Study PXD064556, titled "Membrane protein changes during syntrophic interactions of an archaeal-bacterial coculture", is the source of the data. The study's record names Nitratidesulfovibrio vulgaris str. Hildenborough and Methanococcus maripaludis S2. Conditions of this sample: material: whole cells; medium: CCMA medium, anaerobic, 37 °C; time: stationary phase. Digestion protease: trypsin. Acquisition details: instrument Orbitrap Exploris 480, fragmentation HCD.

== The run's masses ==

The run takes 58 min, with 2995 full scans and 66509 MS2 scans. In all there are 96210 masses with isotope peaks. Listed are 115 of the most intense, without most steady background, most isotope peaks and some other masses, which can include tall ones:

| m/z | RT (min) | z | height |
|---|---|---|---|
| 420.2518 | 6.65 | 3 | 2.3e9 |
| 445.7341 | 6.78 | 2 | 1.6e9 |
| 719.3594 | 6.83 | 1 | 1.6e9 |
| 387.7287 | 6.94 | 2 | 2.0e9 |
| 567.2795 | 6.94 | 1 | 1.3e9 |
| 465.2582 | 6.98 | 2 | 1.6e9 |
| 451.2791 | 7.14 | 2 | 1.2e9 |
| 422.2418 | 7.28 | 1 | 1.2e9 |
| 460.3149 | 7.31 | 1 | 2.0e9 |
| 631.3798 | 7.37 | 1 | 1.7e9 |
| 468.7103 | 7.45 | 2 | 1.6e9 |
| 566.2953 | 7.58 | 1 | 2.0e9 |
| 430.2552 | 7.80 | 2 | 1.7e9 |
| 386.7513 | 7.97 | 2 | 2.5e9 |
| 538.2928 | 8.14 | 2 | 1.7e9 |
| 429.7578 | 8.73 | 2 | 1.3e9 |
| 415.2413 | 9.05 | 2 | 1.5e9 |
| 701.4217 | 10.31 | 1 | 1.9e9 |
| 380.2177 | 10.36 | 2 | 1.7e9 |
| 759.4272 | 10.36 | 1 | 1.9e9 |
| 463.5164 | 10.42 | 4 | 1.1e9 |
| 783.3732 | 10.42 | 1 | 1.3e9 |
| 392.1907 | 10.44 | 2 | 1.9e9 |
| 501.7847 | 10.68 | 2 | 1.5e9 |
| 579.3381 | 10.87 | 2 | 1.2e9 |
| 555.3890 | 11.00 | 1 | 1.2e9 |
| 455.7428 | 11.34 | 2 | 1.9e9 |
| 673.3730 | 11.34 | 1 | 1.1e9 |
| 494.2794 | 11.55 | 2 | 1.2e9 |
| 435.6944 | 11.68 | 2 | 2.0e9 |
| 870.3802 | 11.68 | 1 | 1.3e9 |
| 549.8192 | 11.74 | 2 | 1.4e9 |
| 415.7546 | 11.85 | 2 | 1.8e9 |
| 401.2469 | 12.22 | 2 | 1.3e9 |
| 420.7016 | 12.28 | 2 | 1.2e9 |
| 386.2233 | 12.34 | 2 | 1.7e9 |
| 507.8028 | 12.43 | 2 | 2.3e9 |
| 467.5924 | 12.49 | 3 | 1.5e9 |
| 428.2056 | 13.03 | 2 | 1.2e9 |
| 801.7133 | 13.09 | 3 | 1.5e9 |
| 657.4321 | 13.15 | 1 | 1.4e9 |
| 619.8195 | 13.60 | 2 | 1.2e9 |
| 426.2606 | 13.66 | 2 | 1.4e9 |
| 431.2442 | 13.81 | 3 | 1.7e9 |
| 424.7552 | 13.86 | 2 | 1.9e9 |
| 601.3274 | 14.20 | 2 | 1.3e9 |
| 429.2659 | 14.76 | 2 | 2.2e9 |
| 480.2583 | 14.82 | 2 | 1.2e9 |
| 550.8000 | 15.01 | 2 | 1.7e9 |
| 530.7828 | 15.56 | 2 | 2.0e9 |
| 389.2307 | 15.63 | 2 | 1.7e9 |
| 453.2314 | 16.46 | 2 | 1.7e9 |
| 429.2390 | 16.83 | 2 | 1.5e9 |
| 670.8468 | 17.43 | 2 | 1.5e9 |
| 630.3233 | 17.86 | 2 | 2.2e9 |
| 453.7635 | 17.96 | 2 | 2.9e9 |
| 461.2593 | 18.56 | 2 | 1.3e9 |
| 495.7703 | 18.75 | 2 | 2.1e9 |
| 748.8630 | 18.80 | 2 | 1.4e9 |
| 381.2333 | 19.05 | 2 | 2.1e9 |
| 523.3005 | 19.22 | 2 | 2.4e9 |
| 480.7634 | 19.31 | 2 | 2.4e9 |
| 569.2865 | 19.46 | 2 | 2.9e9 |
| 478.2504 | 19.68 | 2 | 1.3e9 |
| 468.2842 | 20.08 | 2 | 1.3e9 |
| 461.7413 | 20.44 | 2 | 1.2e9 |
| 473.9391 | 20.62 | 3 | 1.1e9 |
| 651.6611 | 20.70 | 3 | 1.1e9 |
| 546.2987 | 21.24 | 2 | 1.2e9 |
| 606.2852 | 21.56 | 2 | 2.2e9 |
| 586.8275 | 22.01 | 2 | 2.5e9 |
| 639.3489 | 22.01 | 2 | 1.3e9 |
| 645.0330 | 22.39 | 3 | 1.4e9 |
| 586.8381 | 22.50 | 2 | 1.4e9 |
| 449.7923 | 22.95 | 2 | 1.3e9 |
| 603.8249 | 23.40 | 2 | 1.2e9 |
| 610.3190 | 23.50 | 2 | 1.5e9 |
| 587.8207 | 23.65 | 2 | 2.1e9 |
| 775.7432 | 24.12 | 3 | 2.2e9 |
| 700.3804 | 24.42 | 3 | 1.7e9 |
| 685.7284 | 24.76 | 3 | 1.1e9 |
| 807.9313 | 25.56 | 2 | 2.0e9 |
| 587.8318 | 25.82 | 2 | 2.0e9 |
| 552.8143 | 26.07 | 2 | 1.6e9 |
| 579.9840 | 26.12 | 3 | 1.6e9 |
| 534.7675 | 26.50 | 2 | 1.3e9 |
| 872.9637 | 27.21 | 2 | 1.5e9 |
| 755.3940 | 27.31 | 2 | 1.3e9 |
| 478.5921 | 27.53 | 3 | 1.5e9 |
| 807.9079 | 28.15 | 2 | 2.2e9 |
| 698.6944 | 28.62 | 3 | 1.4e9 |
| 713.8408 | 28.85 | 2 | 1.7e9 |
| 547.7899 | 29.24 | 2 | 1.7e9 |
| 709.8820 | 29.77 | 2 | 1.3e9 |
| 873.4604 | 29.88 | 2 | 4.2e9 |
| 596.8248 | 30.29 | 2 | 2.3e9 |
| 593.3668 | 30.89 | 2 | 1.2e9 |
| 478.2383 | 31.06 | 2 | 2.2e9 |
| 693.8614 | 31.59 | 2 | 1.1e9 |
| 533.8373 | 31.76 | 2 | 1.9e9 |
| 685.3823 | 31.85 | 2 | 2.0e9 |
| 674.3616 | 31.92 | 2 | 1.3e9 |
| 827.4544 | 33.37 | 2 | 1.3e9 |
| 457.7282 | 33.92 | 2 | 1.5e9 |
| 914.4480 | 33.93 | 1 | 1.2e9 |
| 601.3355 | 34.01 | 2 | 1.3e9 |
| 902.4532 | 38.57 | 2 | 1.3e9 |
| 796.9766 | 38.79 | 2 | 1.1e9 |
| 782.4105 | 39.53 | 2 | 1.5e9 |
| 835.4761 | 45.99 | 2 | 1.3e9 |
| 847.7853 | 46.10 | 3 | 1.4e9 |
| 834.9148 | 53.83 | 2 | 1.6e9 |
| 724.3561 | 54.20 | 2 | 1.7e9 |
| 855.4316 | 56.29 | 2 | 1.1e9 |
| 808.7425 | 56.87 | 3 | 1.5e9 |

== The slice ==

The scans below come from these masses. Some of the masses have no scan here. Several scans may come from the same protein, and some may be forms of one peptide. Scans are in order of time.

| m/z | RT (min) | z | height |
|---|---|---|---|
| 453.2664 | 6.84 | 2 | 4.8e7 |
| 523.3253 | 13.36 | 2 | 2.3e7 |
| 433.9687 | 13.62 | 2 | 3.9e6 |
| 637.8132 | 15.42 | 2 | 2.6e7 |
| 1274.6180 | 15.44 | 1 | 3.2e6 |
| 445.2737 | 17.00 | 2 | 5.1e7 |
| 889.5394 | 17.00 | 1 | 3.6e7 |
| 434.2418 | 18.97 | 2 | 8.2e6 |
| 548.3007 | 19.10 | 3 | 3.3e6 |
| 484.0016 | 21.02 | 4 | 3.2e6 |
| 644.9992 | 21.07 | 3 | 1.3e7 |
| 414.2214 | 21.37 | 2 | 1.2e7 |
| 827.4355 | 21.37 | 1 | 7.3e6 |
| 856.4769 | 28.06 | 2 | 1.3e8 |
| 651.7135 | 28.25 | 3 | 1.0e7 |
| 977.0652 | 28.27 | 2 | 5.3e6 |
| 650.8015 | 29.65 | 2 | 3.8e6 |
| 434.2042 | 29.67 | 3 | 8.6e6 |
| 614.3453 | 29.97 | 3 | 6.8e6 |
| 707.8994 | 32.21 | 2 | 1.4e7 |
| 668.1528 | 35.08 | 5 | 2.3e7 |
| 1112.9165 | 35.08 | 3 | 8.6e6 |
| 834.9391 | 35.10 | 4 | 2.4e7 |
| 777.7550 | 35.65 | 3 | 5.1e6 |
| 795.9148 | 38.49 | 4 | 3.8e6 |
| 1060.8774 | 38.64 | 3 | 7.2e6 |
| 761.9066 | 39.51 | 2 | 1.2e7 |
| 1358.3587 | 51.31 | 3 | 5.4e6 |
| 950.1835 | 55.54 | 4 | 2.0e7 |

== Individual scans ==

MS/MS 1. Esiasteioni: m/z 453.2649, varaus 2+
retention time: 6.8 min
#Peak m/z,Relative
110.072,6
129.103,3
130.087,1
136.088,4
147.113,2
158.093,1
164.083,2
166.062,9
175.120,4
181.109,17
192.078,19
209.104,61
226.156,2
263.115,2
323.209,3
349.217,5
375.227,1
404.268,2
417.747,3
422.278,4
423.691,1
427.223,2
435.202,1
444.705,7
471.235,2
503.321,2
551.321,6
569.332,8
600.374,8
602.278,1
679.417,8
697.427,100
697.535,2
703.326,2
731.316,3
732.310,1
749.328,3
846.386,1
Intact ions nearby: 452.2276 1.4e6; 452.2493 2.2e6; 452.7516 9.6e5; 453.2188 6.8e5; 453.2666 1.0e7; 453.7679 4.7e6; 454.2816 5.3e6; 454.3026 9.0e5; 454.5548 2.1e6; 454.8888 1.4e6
Best candidate: AHPPKVEK (confidence 0.99)
From: Large ribosomal subunit protein uL4 (rpl4, P60846, Methanococcus maripaludis)
Peak labels:
147.113,y1
375.227,y3
503.321,y4
600.374,y5
697.427,y6
349.217,y6++
417.747,y7++
209.104,b2
129.103,y1-H2O
130.087,y1-NH3
679.417,y6-H2O
181.109,a2
226.156,internal PK
323.209,internal PPK
422.278,internal PPKV
551.321,internal PPKVE
110.072,immonium H

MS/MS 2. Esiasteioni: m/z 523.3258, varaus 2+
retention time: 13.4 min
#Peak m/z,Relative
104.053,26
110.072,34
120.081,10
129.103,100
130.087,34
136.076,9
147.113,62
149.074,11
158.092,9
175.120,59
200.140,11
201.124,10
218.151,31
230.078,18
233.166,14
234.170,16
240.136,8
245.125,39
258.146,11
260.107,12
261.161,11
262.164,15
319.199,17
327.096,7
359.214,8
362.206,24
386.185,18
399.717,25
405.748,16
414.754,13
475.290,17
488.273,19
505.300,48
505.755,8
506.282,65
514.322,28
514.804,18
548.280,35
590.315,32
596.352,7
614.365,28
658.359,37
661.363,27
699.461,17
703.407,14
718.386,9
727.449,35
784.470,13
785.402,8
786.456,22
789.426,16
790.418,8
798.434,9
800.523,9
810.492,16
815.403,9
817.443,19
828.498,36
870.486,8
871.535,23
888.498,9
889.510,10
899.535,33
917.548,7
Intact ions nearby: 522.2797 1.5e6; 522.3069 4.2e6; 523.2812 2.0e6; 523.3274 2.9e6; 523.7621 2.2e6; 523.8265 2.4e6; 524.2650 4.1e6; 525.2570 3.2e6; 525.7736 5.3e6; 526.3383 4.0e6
Best candidate: RAVISSLTAK (confidence 0.90)
From: Large ribosomal subunit protein uL4 (rpl4, P60846, Methanococcus maripaludis)
Peak labels:
147.113,y1
218.151,y2
319.199,y3
614.365,b6
727.449,b7
828.498,b8
414.754,b8++
899.535,b9
129.103,y1-H2O
130.087,y1-NH3
200.140,y2-H2O
201.124,y2-NH3
871.535,y9-H2O
596.352,b6-H2O
810.492,b8-H2O
405.748,b8-H2O++
514.322,parent-H2O++

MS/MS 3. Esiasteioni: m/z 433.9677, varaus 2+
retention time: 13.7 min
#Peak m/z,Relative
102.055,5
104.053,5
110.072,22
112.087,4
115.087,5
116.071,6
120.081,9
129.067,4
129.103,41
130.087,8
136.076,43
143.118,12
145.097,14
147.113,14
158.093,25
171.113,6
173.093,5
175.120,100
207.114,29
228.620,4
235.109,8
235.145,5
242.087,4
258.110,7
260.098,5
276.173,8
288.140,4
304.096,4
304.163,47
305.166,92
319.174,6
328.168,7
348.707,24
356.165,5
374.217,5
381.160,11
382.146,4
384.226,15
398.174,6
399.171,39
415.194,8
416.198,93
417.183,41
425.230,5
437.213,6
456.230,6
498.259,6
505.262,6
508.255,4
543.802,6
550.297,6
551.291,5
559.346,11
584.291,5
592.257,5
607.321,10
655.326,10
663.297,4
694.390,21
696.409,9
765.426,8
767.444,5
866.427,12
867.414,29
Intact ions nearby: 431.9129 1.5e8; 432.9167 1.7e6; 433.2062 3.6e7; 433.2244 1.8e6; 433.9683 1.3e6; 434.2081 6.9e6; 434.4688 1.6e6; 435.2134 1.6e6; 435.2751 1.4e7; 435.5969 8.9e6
Best candidate: no reliable match

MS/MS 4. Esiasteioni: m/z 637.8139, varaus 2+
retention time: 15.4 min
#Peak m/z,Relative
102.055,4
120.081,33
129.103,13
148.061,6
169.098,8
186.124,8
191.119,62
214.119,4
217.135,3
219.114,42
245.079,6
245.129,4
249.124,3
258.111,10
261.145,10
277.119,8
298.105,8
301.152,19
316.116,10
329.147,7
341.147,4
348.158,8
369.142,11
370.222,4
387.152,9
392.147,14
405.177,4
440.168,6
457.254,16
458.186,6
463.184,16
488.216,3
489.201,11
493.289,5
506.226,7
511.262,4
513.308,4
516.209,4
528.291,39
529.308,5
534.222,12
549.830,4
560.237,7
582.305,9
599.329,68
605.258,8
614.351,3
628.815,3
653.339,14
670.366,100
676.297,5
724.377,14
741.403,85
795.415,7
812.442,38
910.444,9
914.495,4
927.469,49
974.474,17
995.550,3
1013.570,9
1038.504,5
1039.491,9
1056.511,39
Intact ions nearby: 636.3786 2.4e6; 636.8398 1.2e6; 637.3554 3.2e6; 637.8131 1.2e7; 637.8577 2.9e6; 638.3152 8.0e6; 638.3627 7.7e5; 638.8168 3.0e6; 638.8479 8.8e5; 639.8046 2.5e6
Best candidate: AFEDAAAAARPAN (confidence 0.99)
From: Ribulose-phosphate 3-epimerase (rpe, Q728S2, Nitratidesulfovibrio vulgaris)
Peak labels:
301.152,y3
457.254,y4
528.291,y5
599.329,y6
670.366,y7
741.403,y8
812.442,y9
927.469,y10
1056.511,y11
219.114,b2
348.158,b3
463.184,b4
534.222,b5
605.258,b6
676.297,b7
974.474,b10
511.262,y5-NH3
582.305,y6-NH3
653.339,y7-NH3
724.377,y8-NH3
795.415,y9-NH3
910.444,y10-NH3
1038.504,y11-H2O
1039.491,y11-NH3
516.209,b5-H2O
191.119,a2
506.226,a5
169.098,internal PA
214.119,internal AAA
245.079,internal ED
249.124,internal FE-CO
258.111,internal DAA
277.119,internal FE
298.105,internal EDA-H2O
316.116,internal EDA
329.147,internal DAAA
370.222,internal AAAR
387.152,internal EDAA
392.147,internal FED
102.055,immonium E
120.081,immonium F

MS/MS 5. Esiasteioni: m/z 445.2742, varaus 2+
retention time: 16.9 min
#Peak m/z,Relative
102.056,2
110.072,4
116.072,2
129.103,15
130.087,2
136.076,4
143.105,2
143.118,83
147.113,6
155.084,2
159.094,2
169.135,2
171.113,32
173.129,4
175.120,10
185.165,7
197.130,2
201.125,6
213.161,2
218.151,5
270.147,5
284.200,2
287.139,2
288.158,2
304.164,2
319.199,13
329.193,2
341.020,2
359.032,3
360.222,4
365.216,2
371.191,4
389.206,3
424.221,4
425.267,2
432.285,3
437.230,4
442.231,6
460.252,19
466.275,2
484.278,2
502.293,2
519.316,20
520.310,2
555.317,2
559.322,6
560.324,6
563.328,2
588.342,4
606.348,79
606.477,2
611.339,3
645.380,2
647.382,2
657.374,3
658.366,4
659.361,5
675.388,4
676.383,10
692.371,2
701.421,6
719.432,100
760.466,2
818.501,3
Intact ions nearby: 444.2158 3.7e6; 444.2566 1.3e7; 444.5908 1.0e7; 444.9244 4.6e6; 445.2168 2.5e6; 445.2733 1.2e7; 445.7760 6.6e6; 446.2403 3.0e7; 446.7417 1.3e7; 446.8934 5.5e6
Relative to scan 2, this peptide measures about 156.10 Da lighter. Shared peaks include scan 2's y1, y2 and y3.
Best candidate: AVISSLTAK (confidence 0.99)
From: Large ribosomal subunit protein uL4 (rpl4, P60846, Methanococcus maripaludis)
Peak labels:
147.113,y1
218.151,y2
319.199,y3
432.285,y4
519.316,y5
606.348,y6
719.432,y7
360.222,y7++
818.501,y8
171.113,b2
284.200,b3
129.103,y1-H2O
130.087,y1-NH3
201.125,y2-NH3
502.293,y5-NH3
588.342,y6-H2O
701.421,y7-H2O
143.118,a2
185.165,internal VI-CO
213.161,internal VI
270.147,internal ISS-H2O
288.158,internal ISS
389.206,internal SSLT

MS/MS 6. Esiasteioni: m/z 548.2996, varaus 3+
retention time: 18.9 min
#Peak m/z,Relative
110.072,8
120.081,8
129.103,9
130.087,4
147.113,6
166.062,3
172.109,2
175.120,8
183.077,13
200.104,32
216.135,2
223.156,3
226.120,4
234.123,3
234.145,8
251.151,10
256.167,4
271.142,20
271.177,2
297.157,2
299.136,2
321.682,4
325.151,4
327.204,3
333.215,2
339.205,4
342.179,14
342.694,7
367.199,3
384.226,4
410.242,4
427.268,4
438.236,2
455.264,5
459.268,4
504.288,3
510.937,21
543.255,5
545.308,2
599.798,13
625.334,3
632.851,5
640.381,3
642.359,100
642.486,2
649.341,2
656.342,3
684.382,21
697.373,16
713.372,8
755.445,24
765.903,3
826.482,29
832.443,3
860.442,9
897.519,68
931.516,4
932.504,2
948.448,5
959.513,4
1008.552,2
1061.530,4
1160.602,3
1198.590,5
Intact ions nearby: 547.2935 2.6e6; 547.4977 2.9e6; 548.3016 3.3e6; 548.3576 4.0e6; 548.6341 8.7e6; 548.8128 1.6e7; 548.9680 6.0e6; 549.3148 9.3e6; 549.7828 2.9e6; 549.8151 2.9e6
Best candidate: RTAQGAGAFVPQAVGGR (confidence 0.90)
From: Large ribosomal subunit protein uL4 (rpl4, P60846, Methanococcus maripaludis)
Peak labels:
175.120,y1
459.268,y5
684.382,y7
342.694,y7++
713.372,b8
860.442,b9
959.513,b10
649.341,y14-NH3++
697.373,b15-H2O++
832.443,a9
931.516,a10
120.081,immonium F

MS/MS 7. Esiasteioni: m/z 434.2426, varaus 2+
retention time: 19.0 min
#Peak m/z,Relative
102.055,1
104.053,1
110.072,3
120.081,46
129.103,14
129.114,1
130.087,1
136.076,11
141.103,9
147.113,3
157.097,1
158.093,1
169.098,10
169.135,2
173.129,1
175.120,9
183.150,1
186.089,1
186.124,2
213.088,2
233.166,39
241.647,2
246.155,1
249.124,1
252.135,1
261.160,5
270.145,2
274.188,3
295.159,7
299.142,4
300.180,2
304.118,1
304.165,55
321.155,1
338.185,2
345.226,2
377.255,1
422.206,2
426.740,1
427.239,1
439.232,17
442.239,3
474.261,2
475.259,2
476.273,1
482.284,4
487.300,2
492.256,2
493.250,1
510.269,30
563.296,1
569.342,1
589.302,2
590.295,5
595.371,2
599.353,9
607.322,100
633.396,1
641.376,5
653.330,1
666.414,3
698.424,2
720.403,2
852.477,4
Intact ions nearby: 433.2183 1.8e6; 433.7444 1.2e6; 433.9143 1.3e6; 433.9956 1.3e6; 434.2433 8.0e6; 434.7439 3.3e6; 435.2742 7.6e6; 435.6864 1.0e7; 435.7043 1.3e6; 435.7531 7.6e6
Best candidate: FLPATYR (confidence 0.99)
From: Ribulose-phosphate 3-epimerase (rpe, Q728S2, Nitratidesulfovibrio vulgaris)
Peak labels:
175.120,y1
338.185,y2
439.232,y3
510.269,y4
607.322,y5
304.165,y5++
720.403,y6
261.160,b2
158.093,y1-NH3
321.155,y2-NH3
422.206,y3-NH3
492.256,y4-H2O
590.295,y5-NH3
295.159,y5-H2O++
233.166,a2
141.103,internal PA-CO
169.098,internal PA
252.135,internal PAT-H2O
270.145,internal PAT
120.081,immonium F
129.114,immonium R
136.076,immonium Y

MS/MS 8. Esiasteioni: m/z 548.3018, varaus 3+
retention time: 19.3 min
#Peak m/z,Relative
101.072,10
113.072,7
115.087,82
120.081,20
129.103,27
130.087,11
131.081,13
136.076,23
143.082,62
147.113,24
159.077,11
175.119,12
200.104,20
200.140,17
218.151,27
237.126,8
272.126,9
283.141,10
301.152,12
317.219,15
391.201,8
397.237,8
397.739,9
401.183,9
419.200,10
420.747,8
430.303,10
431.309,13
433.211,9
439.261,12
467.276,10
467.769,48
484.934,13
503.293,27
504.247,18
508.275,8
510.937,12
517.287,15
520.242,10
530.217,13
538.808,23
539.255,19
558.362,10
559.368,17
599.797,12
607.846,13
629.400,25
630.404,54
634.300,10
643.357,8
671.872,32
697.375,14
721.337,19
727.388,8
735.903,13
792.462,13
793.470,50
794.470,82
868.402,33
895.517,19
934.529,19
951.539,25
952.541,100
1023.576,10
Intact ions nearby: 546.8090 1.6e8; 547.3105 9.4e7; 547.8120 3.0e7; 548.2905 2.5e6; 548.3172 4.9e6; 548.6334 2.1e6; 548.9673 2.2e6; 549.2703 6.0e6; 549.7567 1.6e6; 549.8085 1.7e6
Best candidate: TAQGAGAFVPQAVGGRR (confidence 0.90)
From: Large ribosomal subunit protein uL4 (rpl4, P60846, Methanococcus maripaludis)
Peak labels:
175.119,y1
420.747,y8++
607.846,y12++
643.357,y13++
671.872,y14++
735.903,y15++
301.152,b3
727.388,y15-NH3++
283.141,b3-H2O
539.255,b7-H2O
101.072,immonium Q
120.081,immonium F
Probable second peptide in the scan: AAGTYAQLVAK (2+, m/z 546.81): b2 143.082, y1 147.113, b3 200.104, y2 218.151, y3 317.219, y4 430.303, y5 558.362, y6 629.400, y7 792.462

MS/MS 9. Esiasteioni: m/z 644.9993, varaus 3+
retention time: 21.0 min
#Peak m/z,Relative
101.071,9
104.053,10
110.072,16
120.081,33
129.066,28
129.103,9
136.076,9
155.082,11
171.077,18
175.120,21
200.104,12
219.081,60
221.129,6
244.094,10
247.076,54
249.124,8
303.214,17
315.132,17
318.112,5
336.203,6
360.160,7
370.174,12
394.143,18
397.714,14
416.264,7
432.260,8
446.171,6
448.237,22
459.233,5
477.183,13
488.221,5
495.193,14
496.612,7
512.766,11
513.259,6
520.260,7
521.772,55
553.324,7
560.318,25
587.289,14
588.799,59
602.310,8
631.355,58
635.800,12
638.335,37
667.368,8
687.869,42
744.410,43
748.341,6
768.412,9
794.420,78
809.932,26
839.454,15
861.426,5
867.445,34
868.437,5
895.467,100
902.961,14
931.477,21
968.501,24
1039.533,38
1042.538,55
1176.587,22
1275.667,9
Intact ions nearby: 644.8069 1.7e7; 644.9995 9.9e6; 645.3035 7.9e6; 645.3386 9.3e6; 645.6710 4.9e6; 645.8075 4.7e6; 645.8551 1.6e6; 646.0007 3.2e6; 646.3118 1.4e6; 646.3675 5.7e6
Best candidate: AGADMLVVHAEATNHLQR (confidence 0.99)
From: Ribulose-phosphate 3-epimerase (rpe, Q728S2, Nitratidesulfovibrio vulgaris)
Peak labels:
175.120,y1
416.264,y3
553.324,y4
667.368,y5
768.412,y6
839.454,y7
968.501,y8
1039.533,y9
1176.587,y10
588.799,y10++
1275.667,y11
638.335,y11++
687.869,y12++
744.410,y13++
809.932,y14++
867.445,y15++
902.961,y16++
602.310,y16+++
931.477,y17++
129.066,b2
200.104,b3
315.132,b4
446.171,b5
101.071,a2
244.094,internal GAD
318.112,internal ADM
336.203,internal VVH
360.160,internal DML
104.053,immonium M
110.072,immonium H
Probable second peptide in the scan: DMFTYAQEKR (2+, m/z 644.81): b2 247.076, y2 303.214, b3 394.143, y3 432.260, b4 495.193, y4 560.318, y5 631.355, y6 794.420, y7 895.467, y8 1042.538

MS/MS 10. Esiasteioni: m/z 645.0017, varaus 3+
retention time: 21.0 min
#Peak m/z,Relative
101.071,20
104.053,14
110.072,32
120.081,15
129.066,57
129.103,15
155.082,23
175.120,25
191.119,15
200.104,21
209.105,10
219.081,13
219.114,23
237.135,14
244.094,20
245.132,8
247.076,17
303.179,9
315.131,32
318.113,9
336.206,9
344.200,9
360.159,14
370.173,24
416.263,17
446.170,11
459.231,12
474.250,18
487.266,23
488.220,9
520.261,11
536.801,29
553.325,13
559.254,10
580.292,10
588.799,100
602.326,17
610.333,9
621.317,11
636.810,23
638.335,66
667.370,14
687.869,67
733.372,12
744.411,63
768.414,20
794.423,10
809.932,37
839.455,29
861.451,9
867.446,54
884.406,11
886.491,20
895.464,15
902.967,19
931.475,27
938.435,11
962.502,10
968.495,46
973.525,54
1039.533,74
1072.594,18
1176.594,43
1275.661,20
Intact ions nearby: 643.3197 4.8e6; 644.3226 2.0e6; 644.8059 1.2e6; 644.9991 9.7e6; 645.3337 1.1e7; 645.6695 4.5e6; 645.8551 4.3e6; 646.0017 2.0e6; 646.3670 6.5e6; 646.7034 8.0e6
Same precursor as scan 9 and at about the same time. Shared peaks include that scan's y11, y11++, y12++, y13++, y14++, y15++, y16++ and y17++.
Best candidate: AGADMLVVHAEATNHLQR (confidence 0.99)
From: Ribulose-phosphate 3-epimerase (rpe, Q728S2, Nitratidesulfovibrio vulgaris)
Peak labels:
175.120,y1
303.179,y2
416.263,y3
553.325,y4
667.370,y5
768.414,y6
839.455,y7
968.495,y8
1039.533,y9
1176.594,y10
588.799,y10++
1275.661,y11
638.335,y11++
687.869,y12++
744.411,y13++
809.932,y14++
867.446,y15++
902.967,y16++
931.475,y17++
621.317,y17+++
129.066,b2
200.104,b3
315.131,b4
446.170,b5
559.254,b6
580.292,y10-NH3++
101.071,a2
209.105,internal HA
219.081,internal DM-CO
237.135,internal VH
244.094,internal GAD
245.132,internal ML
247.076,internal DM
318.113,internal ADM
336.206,internal VVH
344.200,internal MLV
360.159,internal DML
459.231,internal DMLV
104.053,immonium M
110.072,immonium H

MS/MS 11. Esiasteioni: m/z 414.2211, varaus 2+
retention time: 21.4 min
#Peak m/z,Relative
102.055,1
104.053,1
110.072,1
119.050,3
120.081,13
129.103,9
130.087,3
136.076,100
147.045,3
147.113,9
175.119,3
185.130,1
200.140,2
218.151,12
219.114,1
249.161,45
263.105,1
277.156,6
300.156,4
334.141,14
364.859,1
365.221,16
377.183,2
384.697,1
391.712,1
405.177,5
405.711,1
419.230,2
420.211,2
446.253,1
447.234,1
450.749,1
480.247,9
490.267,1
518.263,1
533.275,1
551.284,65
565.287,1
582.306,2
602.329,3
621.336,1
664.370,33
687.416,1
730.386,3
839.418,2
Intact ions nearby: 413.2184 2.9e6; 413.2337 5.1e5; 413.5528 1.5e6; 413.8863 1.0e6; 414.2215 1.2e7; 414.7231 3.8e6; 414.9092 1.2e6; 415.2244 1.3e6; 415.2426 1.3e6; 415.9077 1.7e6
Best candidate: YLADFAK (confidence 0.99)
From: Ribulose-phosphate 3-epimerase (rpe, Q728S2, Nitratidesulfovibrio vulgaris)
Peak labels:
147.113,y1
218.151,y2
365.221,y3
480.247,y4
551.284,y5
664.370,y6
277.156,b2
129.103,y1-H2O
130.087,y1-NH3
200.140,y2-H2O
533.275,y5-H2O
249.161,a2
405.711,parent-NH3++
185.130,internal LA
219.114,internal FA
263.105,internal DF
300.156,internal LAD
334.141,internal ADF
405.177,internal ADFA
120.081,immonium F
136.076,immonium Y

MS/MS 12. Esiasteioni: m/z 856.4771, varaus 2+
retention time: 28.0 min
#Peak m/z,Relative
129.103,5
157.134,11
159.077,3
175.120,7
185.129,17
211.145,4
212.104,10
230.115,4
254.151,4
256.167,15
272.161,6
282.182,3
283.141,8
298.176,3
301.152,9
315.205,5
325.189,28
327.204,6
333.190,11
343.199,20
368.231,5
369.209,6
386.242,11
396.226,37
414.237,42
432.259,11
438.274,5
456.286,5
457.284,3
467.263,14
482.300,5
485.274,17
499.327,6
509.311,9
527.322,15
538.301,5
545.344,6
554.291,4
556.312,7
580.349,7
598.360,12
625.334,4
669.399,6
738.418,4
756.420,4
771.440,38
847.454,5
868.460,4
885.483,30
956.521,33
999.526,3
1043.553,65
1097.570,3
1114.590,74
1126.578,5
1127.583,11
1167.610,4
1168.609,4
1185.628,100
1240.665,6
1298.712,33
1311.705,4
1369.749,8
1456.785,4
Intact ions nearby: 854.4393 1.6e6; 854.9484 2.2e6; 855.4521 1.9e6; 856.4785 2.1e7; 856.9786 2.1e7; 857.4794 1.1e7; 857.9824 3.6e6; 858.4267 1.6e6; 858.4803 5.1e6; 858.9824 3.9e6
Best candidate: ALASAIAASANPEIVSAR (confidence 0.99)
From: Large ribosomal subunit protein uL4 (rpl4, P60846, Methanococcus maripaludis)
Peak labels:
175.120,y1
333.190,y3
432.259,y4
545.344,y5
771.440,y7
885.483,y8
956.521,y9
1043.553,y10
1114.590,y11
1185.628,y12
1298.712,y13
1369.749,y14
1456.785,y15
185.129,b2
256.167,b3
343.199,b4
414.237,b5
527.322,b6
598.360,b7
669.399,b8
1167.610,b13
868.460,y8-NH3
1097.570,y11-NH3
1168.609,y12-NH3
325.189,b4-H2O
396.226,b5-H2O
509.311,b6-H2O
580.349,b7-H2O
738.418,b9-H2O
157.134,a2
315.205,a4
386.242,a5
499.327,a6
159.077,internal AS
212.104,internal NP
230.115,internal ASA
254.151,internal LAS-H2O
272.161,internal LAS
283.141,internal ANP
301.152,internal AASA
327.204,internal AIAA

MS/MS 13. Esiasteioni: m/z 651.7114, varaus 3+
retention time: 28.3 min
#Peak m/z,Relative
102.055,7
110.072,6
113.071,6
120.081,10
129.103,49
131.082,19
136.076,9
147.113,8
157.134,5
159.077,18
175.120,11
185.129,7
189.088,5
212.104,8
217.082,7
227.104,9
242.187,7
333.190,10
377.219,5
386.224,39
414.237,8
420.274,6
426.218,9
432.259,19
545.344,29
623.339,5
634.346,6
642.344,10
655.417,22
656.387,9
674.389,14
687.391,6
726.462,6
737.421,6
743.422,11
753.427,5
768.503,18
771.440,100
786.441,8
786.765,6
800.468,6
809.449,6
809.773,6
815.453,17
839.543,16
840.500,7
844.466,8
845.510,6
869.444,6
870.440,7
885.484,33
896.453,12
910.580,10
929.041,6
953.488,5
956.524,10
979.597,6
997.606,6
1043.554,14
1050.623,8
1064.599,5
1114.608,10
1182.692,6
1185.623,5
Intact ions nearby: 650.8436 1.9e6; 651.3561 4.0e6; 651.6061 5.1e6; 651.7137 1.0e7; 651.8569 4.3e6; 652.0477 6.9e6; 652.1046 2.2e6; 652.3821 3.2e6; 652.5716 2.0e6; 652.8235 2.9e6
Against scan 12, this peptide measures about 241.17 Da heavier. The peaks in common include that scan's y3, y4, y5, y7, y8, y9, y10 and y12. Moved by the same mass: scan 12's b5 to 655.417 (b7 here), b6 to 768.503 (b8 here), b7 to 839.543 (b9 here), b8 to 910.580 (b10 here).
Best candidate: LKALASAIAASANPEIVSAR (confidence 0.99)
From: Large ribosomal subunit protein uL4 (rpl4, P60846, Methanococcus maripaludis)
Peak labels:
175.120,y1
333.190,y3
432.259,y4
545.344,y5
674.389,y6
771.440,y7
386.224,y7++
885.484,y8
956.524,y9
1043.554,y10
1185.623,y12
242.187,b2
655.417,b7
768.503,b8
839.543,b9
420.274,b9++
910.580,b10
997.606,b11
1182.692,b13
753.427,y7-H2O
377.219,y7-H2O++
979.597,b11-H2O
131.082,internal AS-CO
157.134,internal AL-CO
159.077,internal AS
185.129,internal AL
212.104,internal NP
227.104,internal PE
102.055,immonium E

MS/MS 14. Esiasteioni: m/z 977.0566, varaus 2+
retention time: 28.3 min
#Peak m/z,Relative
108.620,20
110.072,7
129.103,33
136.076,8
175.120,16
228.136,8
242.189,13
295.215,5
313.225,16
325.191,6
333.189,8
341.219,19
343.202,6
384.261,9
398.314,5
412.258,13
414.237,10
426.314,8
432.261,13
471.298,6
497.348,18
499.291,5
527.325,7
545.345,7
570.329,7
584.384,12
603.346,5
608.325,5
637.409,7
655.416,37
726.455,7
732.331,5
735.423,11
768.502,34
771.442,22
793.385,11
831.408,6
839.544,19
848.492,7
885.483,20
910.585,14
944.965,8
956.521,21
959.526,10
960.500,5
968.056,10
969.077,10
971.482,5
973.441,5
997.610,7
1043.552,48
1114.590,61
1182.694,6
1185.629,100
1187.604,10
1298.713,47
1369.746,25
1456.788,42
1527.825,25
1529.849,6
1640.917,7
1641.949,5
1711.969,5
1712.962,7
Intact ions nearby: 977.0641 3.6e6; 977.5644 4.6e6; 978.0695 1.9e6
The same neutral mass as scan 13, at another charge and at about the same time. The peaks in common include that scan's y3, y4, y5, y7, y8, y9, y10 and y12.
Best candidate: LKALASAIAASANPEIVSAR (confidence 0.90)
From: Large ribosomal subunit protein uL4 (rpl4, P60846, Methanococcus maripaludis)
Peak labels:
175.120,y1
333.189,y3
432.261,y4
545.345,y5
771.442,y7
885.483,y8
956.521,y9
1043.552,y10
1114.590,y11
1185.629,y12
1298.713,y13
1369.746,y14
1456.788,y15
1527.825,y16
1640.917,y17
1711.969,y18
242.189,b2
313.225,b3
426.314,b4
497.348,b5
584.384,b6
655.416,b7
768.502,b8
839.544,b9
910.585,b10
997.610,b11
1182.694,b13
527.325,y5-H2O
295.215,b3-H2O
637.409,b7-H2O
398.314,a4
968.056,parent-H2O++
343.202,internal ALAS
384.261,internal KALA
1712.962,y18 iso1

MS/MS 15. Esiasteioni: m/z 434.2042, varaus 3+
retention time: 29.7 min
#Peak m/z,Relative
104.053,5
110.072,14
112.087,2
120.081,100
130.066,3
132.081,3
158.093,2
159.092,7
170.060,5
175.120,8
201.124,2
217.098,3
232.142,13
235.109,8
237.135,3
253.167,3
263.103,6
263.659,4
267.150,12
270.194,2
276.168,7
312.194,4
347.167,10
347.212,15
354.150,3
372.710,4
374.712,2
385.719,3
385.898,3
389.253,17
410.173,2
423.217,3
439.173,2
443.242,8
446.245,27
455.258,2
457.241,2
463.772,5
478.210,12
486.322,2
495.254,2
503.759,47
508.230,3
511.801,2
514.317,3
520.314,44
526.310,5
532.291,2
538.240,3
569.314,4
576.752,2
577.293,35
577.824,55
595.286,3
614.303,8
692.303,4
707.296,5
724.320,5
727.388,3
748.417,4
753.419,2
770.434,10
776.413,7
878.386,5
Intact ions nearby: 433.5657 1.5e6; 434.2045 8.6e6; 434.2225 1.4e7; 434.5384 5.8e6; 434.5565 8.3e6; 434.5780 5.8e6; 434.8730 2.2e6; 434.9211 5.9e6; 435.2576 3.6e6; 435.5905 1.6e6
Best candidate: WVHWDVMDGR (confidence 0.90)
From: Ribulose-phosphate 3-epimerase (rpe, Q728S2, Nitratidesulfovibrio vulgaris)
Peak labels:
175.120,y1
232.142,y2
347.167,y3
478.210,y4
692.303,y6
878.386,y7
508.230,y8++
423.217,b3
724.320,b5
158.093,y1-NH3
104.053,immonium M
110.072,immonium H
112.087,immonium R-NH3
159.092,immonium W

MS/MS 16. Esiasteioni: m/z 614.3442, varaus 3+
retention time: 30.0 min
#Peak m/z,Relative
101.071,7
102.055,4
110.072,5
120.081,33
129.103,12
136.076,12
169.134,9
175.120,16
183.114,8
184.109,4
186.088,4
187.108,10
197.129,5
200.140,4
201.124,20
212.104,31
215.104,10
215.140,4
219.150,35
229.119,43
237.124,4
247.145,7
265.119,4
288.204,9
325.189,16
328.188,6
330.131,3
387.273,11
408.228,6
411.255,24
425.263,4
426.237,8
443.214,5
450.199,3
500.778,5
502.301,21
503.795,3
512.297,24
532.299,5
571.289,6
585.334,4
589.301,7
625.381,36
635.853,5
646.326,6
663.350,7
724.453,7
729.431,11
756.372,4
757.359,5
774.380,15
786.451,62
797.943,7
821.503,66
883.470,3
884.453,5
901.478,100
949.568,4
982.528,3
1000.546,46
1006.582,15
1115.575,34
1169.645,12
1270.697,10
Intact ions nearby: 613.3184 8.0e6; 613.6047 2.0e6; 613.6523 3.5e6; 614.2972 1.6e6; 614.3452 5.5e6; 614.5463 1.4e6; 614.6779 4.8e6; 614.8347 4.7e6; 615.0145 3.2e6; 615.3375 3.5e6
Best candidate: FVPNITYGQPVISHLR (confidence 0.99)
From: Ribulose-phosphate 3-epimerase (rpe, Q728S2, Nitratidesulfovibrio vulgaris)
Peak labels:
175.120,y1
288.204,y2
425.263,y3
512.297,y4
625.381,y5
724.453,y6
821.503,y7
411.255,y7++
949.568,y8
1006.582,y9
503.795,y9++
1169.645,y10
585.334,y10++
1270.697,y11
635.853,y11++
797.943,y14++
532.299,y14+++
247.145,b2
219.150,a2
325.189,internal PNI
426.237,internal PNIT
450.199,internal TYGQ
589.301,internal PNITY
646.326,internal PNITYG
101.071,immonium Q
110.072,immonium H
120.081,immonium F
136.076,immonium Y
Probable second peptide in the scan: LDVDGNLDVLR (2+, m/z 614.84): b2 229.119, b3 328.188, y3 387.273, b4 443.214, y4 502.301, y6 729.431, y7 786.451, y8 901.478, y9 1000.546, y10 1115.575

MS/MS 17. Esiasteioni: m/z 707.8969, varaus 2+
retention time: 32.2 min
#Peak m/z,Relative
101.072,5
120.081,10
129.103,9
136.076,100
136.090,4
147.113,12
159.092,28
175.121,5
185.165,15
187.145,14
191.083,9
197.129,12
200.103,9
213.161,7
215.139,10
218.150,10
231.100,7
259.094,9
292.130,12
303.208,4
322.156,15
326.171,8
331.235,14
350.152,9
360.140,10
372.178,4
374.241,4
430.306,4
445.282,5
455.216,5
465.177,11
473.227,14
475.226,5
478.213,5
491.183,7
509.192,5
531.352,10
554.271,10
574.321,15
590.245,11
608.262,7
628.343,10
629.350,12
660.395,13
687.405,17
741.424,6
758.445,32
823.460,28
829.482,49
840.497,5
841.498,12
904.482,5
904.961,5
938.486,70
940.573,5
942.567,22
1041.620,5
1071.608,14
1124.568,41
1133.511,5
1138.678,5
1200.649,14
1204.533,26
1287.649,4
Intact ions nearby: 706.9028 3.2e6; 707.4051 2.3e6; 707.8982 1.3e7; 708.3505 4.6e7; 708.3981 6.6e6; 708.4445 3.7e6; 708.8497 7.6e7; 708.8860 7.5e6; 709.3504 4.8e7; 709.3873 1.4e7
Best candidate: LTEELAALEAAGVK (confidence 0.99)
From: Ribulose-phosphate 3-epimerase (rpe, Q728S2, Nitratidesulfovibrio vulgaris)
Peak labels:
147.113,y1
374.241,y4
445.282,y5
574.321,y6
687.405,y7
758.445,y8
829.482,y9
942.567,y10
1071.608,y11
1200.649,y12
215.139,b2
473.227,b4
129.103,y1-H2O
741.424,y8-NH3
197.129,b2-H2O
326.171,b3-H2O
455.216,b4-H2O
823.460,b8-H2O
187.145,a2
200.103,internal AAG
360.140,internal TEE
372.178,internal EEL
Probable second peptide in the scan: GAYWDYETVIAK (2+, m/z 708.35): y2 218.150, b3 292.130, y3 331.235, y4 430.306, b4 478.213, y5 531.352, y6 660.395, y8 938.486, y9 1124.568

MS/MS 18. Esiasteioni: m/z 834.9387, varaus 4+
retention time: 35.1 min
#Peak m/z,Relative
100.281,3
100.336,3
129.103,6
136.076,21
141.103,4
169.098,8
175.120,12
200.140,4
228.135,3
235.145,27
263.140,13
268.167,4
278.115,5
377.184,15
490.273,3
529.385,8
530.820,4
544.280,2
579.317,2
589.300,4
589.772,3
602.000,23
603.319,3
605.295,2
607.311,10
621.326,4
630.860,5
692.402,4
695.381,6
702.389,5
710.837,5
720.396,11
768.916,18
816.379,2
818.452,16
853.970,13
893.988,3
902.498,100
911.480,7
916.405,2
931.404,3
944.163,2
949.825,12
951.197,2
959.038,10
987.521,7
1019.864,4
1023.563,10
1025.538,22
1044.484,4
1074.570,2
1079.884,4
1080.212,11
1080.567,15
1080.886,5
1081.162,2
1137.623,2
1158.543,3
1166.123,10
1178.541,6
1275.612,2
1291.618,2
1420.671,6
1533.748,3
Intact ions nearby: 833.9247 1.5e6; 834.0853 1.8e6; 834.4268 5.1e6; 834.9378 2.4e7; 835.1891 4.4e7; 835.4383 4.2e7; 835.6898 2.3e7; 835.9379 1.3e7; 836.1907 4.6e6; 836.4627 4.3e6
Best candidate: VYNLDGSEKGDIELPAVFEAEYRPDLIKR (confidence 0.99)
From: Large ribosomal subunit protein uL4 (rpl4, P60846, Methanococcus maripaludis)
Peak labels:
175.120,y1
529.385,y4
530.820,y8++
630.860,y10++
695.381,y11++
768.916,y12++
818.452,y13++
853.970,y14++
902.498,y15++
602.000,y15+++
959.038,y16++
1023.563,y17++
720.396,y18+++
1137.623,y19++
1166.123,y20++
911.480,y24+++
949.825,y25+++
987.521,y26+++
1025.538,y27+++
1079.884,y28+++
263.140,b2
377.184,b3
490.273,b4
605.295,b5
1178.541,b11
589.772,b11++
1291.618,b12
1420.671,b13
710.837,b13++
1533.748,b14
200.140,y3-NH3++
893.988,y15-NH3++
235.145,a2
141.103,internal PA-CO
169.098,internal PA
228.135,internal NL
268.167,internal PAV
278.115,internal YN
544.280,internal PAVFE
136.076,immonium Y
1080.212,y28+++ iso1

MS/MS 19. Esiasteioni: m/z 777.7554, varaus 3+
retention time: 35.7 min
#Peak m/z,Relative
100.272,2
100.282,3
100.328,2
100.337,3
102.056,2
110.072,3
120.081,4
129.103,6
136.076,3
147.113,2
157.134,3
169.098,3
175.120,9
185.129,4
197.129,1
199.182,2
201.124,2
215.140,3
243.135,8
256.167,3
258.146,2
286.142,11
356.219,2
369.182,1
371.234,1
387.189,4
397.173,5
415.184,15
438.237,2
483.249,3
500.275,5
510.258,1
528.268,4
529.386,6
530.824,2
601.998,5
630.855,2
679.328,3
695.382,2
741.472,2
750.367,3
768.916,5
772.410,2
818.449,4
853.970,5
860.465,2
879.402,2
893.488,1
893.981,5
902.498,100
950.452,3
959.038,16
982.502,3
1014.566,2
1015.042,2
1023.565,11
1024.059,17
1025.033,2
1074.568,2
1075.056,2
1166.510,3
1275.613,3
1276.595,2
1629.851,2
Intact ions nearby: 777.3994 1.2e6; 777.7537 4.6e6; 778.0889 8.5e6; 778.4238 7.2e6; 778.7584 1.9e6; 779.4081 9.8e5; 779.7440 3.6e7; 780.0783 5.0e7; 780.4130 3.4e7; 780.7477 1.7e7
Compared with scan 18, this peptide measures about 1005.48 Da lighter. Shared peaks include scan 18's y10++, y11++, y12++, y13++, y14++, y15++, y16++ and y17++. Shifted by that mass: scan 18's b12 to 286.142 (b3 here), b13 to 415.184 (b4 here), b14 to 528.268 (b5 here).
Best candidate: GDIELPAVFEAEYRPDLIKR (confidence 0.99)
From: Large ribosomal subunit protein uL4 (rpl4, P60846, Methanococcus maripaludis)
Peak labels:
175.120,y1
529.386,y4
741.472,y6
371.234,y6++
530.824,y8++
630.855,y10++
695.382,y11++
768.916,y12++
818.449,y13++
853.970,y14++
902.498,y15++
959.038,y16++
1023.565,y17++
286.142,b3
415.184,b4
528.268,b5
893.488,y15-H2O++
893.981,y15-NH3++
1014.566,y17-H2O++
1015.042,y17-NH3++
397.173,b4-H2O
510.258,b5-H2O
258.146,a3
387.189,a4
500.275,a5
169.098,internal PA
215.140,internal IE-CO
243.135,internal IE
356.219,internal IEL
102.056,immonium E
120.081,immonium F
136.076,immonium Y
1024.059,y17++ iso1

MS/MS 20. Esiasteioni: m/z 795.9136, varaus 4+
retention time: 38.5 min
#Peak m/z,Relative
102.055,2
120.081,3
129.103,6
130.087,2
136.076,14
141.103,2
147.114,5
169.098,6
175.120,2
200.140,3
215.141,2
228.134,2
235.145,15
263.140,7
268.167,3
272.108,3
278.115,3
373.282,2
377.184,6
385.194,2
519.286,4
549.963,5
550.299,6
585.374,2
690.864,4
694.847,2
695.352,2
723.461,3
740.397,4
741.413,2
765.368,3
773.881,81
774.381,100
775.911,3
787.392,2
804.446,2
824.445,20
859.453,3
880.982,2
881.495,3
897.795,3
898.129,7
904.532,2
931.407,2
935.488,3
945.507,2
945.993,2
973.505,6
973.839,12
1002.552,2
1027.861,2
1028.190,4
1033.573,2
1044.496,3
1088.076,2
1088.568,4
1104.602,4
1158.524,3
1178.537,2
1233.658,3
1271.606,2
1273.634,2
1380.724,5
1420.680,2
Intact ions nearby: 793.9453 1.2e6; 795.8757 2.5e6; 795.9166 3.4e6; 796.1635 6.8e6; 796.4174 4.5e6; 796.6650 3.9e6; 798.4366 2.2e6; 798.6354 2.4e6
Relative to scan 18, this peptide measures about 156.10 Da lighter. Recurring here: scan 18's b2, b3, b11 and b13. Moved by the same mass, divided by the ion's charge: scan 18's y4 to 373.282 (y3 here), y12++ to 690.864 (y11++ here), y13++ to 740.397 (y12++ here), y14++ to 775.911 (y13++ here), y15++ to 824.445 (y14++ here).
Best candidate: VYNLDGSEKGDIELPAVFEAEYRPDLIK (confidence 0.99)
From: Large ribosomal subunit protein uL4 (rpl4, P60846, Methanococcus maripaludis)
Peak labels:
147.114,y1
373.282,y3
904.532,y7
1033.573,y8
1104.602,y9
1233.658,y10
1380.724,y11
690.864,y11++
740.397,y12++
775.911,y13++
824.445,y14++
549.963,y14+++
880.982,y15++
945.507,y16++
1088.076,y19++
859.453,y23+++
897.795,y24+++
935.488,y25+++
973.505,y26+++
1027.861,y27+++
263.140,b2
377.184,b3
1178.537,b11
1420.680,b13
129.103,y1-H2O
130.087,y1-NH3
723.461,y6-H2O
235.145,a2
268.167,internal PAV
102.055,immonium E
120.081,immonium F
136.076,immonium Y
550.299,y14+++ iso1
898.129,y24+++ iso1
973.839,y26+++ iso1
1028.190,y27+++ iso1

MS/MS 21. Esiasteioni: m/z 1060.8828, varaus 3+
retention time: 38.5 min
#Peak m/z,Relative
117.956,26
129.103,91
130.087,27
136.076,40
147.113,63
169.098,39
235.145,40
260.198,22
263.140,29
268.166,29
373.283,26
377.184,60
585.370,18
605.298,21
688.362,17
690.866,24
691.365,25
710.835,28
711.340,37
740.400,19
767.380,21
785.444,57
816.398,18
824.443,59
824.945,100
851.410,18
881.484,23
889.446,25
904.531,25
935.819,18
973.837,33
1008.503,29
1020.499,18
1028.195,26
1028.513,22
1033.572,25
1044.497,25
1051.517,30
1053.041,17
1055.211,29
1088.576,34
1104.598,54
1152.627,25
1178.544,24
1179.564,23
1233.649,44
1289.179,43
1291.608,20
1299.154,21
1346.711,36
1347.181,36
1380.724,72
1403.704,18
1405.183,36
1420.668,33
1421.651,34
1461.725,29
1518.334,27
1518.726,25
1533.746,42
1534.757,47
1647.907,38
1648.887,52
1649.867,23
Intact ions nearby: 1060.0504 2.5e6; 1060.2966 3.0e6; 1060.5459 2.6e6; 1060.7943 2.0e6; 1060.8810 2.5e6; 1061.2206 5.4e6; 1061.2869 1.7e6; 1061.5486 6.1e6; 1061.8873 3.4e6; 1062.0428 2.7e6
The same neutral mass as scan 20, at another charge and at about the same time. Shared peaks include scan 20's y7, y8, y9, y10, y11, y11++, y12++ and y14++.
Best candidate: VYNLDGSEKGDIELPAVFEAEYRPDLIK (confidence 0.99)
From: Large ribosomal subunit protein uL4 (rpl4, P60846, Methanococcus maripaludis)
Peak labels:
147.113,y1
260.198,y2
373.283,y3
585.370,y5
904.531,y7
1033.572,y8
1104.598,y9
1233.649,y10
1380.724,y11
690.866,y11++
740.400,y12++
1647.907,y14
824.443,y14++
263.140,b2
377.184,b3
605.298,b5
1178.544,b11
1291.608,b12
1420.668,b13
710.835,b13++
1533.746,b14
767.380,b14++
851.410,b16++
1347.181,b24++
129.103,y1-H2O
130.087,y1-NH3
235.145,a2
1055.211,parent-NH3+++
169.098,internal PA
268.166,internal PAV
136.076,immonium Y
691.365,y11++ iso1
711.340,b13++ iso1
824.945,y14++ iso1
1534.757,b14 iso1

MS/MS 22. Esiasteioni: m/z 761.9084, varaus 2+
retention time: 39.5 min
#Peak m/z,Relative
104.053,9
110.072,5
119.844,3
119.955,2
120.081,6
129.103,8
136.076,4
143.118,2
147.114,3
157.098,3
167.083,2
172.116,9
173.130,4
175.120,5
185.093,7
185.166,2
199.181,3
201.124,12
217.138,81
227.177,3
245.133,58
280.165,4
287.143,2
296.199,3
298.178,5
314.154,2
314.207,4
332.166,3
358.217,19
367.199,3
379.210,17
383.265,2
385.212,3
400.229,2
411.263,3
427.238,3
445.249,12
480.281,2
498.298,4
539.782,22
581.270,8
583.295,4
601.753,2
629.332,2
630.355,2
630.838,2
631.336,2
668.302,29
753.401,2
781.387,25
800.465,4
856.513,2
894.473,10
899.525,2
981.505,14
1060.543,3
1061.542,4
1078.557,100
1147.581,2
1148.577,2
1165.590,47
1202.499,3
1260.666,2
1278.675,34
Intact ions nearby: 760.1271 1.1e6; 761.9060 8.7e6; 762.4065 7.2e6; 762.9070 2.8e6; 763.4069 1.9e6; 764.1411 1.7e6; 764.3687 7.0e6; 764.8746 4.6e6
Best candidate: MILSPSLLSSDFGR (confidence 0.99)
From: Ribulose-phosphate 3-epimerase (rpe, Q728S2, Nitratidesulfovibrio vulgaris)
Peak labels:
175.120,y1
379.210,y3
581.270,y5
668.302,y6
781.387,y7
894.473,y8
981.505,y9
1078.557,y10
539.782,y10++
1165.590,y11
583.295,y11++
1278.675,y12
245.133,b2
358.217,b3
445.249,b4
629.332,b6
1060.543,y10-H2O
1147.581,y11-H2O
1260.666,y12-H2O
630.838,y12-H2O++
427.238,b4-H2O
217.138,a2
157.098,internal SP-CO
167.083,internal SP-H2O
173.130,internal LS-CO
185.093,internal SP
199.181,internal IL-CO
201.124,internal LS
227.177,internal IL
280.165,internal LSP-H2O
296.199,internal ILS-H2O
298.178,internal LSP
314.207,internal ILS
385.212,internal LSPS
411.263,internal ILSP
498.298,internal PSLLS
104.053,immonium M
120.081,immonium F
631.336,y12-H2O++ iso1
1061.542,y10-H2O iso1
1148.577,y11-H2O iso1

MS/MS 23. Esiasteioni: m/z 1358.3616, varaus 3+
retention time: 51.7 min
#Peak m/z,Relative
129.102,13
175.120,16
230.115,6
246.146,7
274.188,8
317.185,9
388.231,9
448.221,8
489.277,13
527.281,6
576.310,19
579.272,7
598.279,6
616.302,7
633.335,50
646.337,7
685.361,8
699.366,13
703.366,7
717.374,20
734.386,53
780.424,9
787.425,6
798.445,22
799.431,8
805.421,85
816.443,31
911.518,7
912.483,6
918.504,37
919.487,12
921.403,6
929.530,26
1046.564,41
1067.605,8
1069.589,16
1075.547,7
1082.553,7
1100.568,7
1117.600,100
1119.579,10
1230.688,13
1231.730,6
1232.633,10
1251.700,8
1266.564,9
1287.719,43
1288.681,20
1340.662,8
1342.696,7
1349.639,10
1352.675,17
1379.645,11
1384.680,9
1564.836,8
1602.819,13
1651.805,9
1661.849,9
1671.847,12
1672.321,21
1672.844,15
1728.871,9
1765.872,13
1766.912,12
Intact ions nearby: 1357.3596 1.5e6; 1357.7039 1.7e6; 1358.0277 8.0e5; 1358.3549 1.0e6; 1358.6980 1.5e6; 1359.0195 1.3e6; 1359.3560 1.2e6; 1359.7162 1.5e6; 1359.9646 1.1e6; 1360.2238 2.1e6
Best candidate: no peptide assigned

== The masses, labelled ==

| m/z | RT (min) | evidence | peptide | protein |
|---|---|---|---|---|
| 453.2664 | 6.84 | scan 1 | AHPPKVEK | rpl4 |
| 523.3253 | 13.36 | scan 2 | RAVISSLTAK | rpl4 |
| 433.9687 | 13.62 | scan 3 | not assigned | - |
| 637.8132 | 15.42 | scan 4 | AFEDAAAAARPAN | rpe |
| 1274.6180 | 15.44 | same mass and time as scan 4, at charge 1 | AFEDAAAAARPAN | rpe |
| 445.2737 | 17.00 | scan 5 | AVISSLTAK | rpl4 |
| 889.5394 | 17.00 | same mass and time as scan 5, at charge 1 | AVISSLTAK | rpl4 |
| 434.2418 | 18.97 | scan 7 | FLPATYR | rpe |
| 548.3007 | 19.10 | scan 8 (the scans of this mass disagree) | TAQGAGAFVPQAVGGRR | rpl4 |
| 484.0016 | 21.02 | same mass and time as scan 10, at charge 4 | AGADMLVVHAEATNHLQR | rpe |
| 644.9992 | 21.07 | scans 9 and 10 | AGADMLVVHAEATNHLQR | rpe |
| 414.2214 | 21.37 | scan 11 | YLADFAK | rpe |
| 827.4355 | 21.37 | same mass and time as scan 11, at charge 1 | YLADFAK | rpe |
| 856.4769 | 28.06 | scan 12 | ALASAIAASANPEIVSAR | rpl4 |
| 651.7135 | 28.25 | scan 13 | LKALASAIAASANPEIVSAR | rpl4 |
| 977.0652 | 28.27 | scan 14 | LKALASAIAASANPEIVSAR | rpl4 |
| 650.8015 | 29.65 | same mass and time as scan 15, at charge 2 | WVHWDVMDGR | rpe |
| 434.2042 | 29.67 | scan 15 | WVHWDVMDGR | rpe |
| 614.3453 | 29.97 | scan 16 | FVPNITYGQPVISHLR | rpe |
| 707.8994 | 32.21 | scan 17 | LTEELAALEAAGVK | rpe |
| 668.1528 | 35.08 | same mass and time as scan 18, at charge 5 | VYNLDGSEKGDIELPAVFEAEYRPDLIKR | rpl4 |
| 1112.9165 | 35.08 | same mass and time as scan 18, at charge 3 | VYNLDGSEKGDIELPAVFEAEYRPDLIKR | rpl4 |
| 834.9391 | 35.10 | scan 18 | VYNLDGSEKGDIELPAVFEAEYRPDLIKR | rpl4 |
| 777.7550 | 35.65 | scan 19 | GDIELPAVFEAEYRPDLIKR | rpl4 |
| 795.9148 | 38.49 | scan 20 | VYNLDGSEKGDIELPAVFEAEYRPDLIK | rpl4 |
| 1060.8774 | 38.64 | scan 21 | VYNLDGSEKGDIELPAVFEAEYRPDLIK | rpl4 |
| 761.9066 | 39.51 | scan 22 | MILSPSLLSSDFGR | rpe |
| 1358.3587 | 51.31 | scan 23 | not assigned | - |
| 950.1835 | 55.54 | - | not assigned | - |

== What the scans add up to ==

- Scans 1, 2, 5, 6, 8, 12, 13, 14, 18, 19, 20 and 21: 10 peptides of Large ribosomal subunit protein uL4 (rpl4, P60846, Methanococcus maripaludis). These scans cover residues 5-42, 72-97 and 109-128 of its 252 residues.
- Scans 4, 7, 9, 10, 11, 15, 16, 17 and 22: 8 peptides of Ribulose-phosphate 3-epimerase (rpe, Q728S2, Nitratidesulfovibrio vulgaris). These scans cover residues 1-54, 73-97, 146-152 and 210-222 of its 222 residues.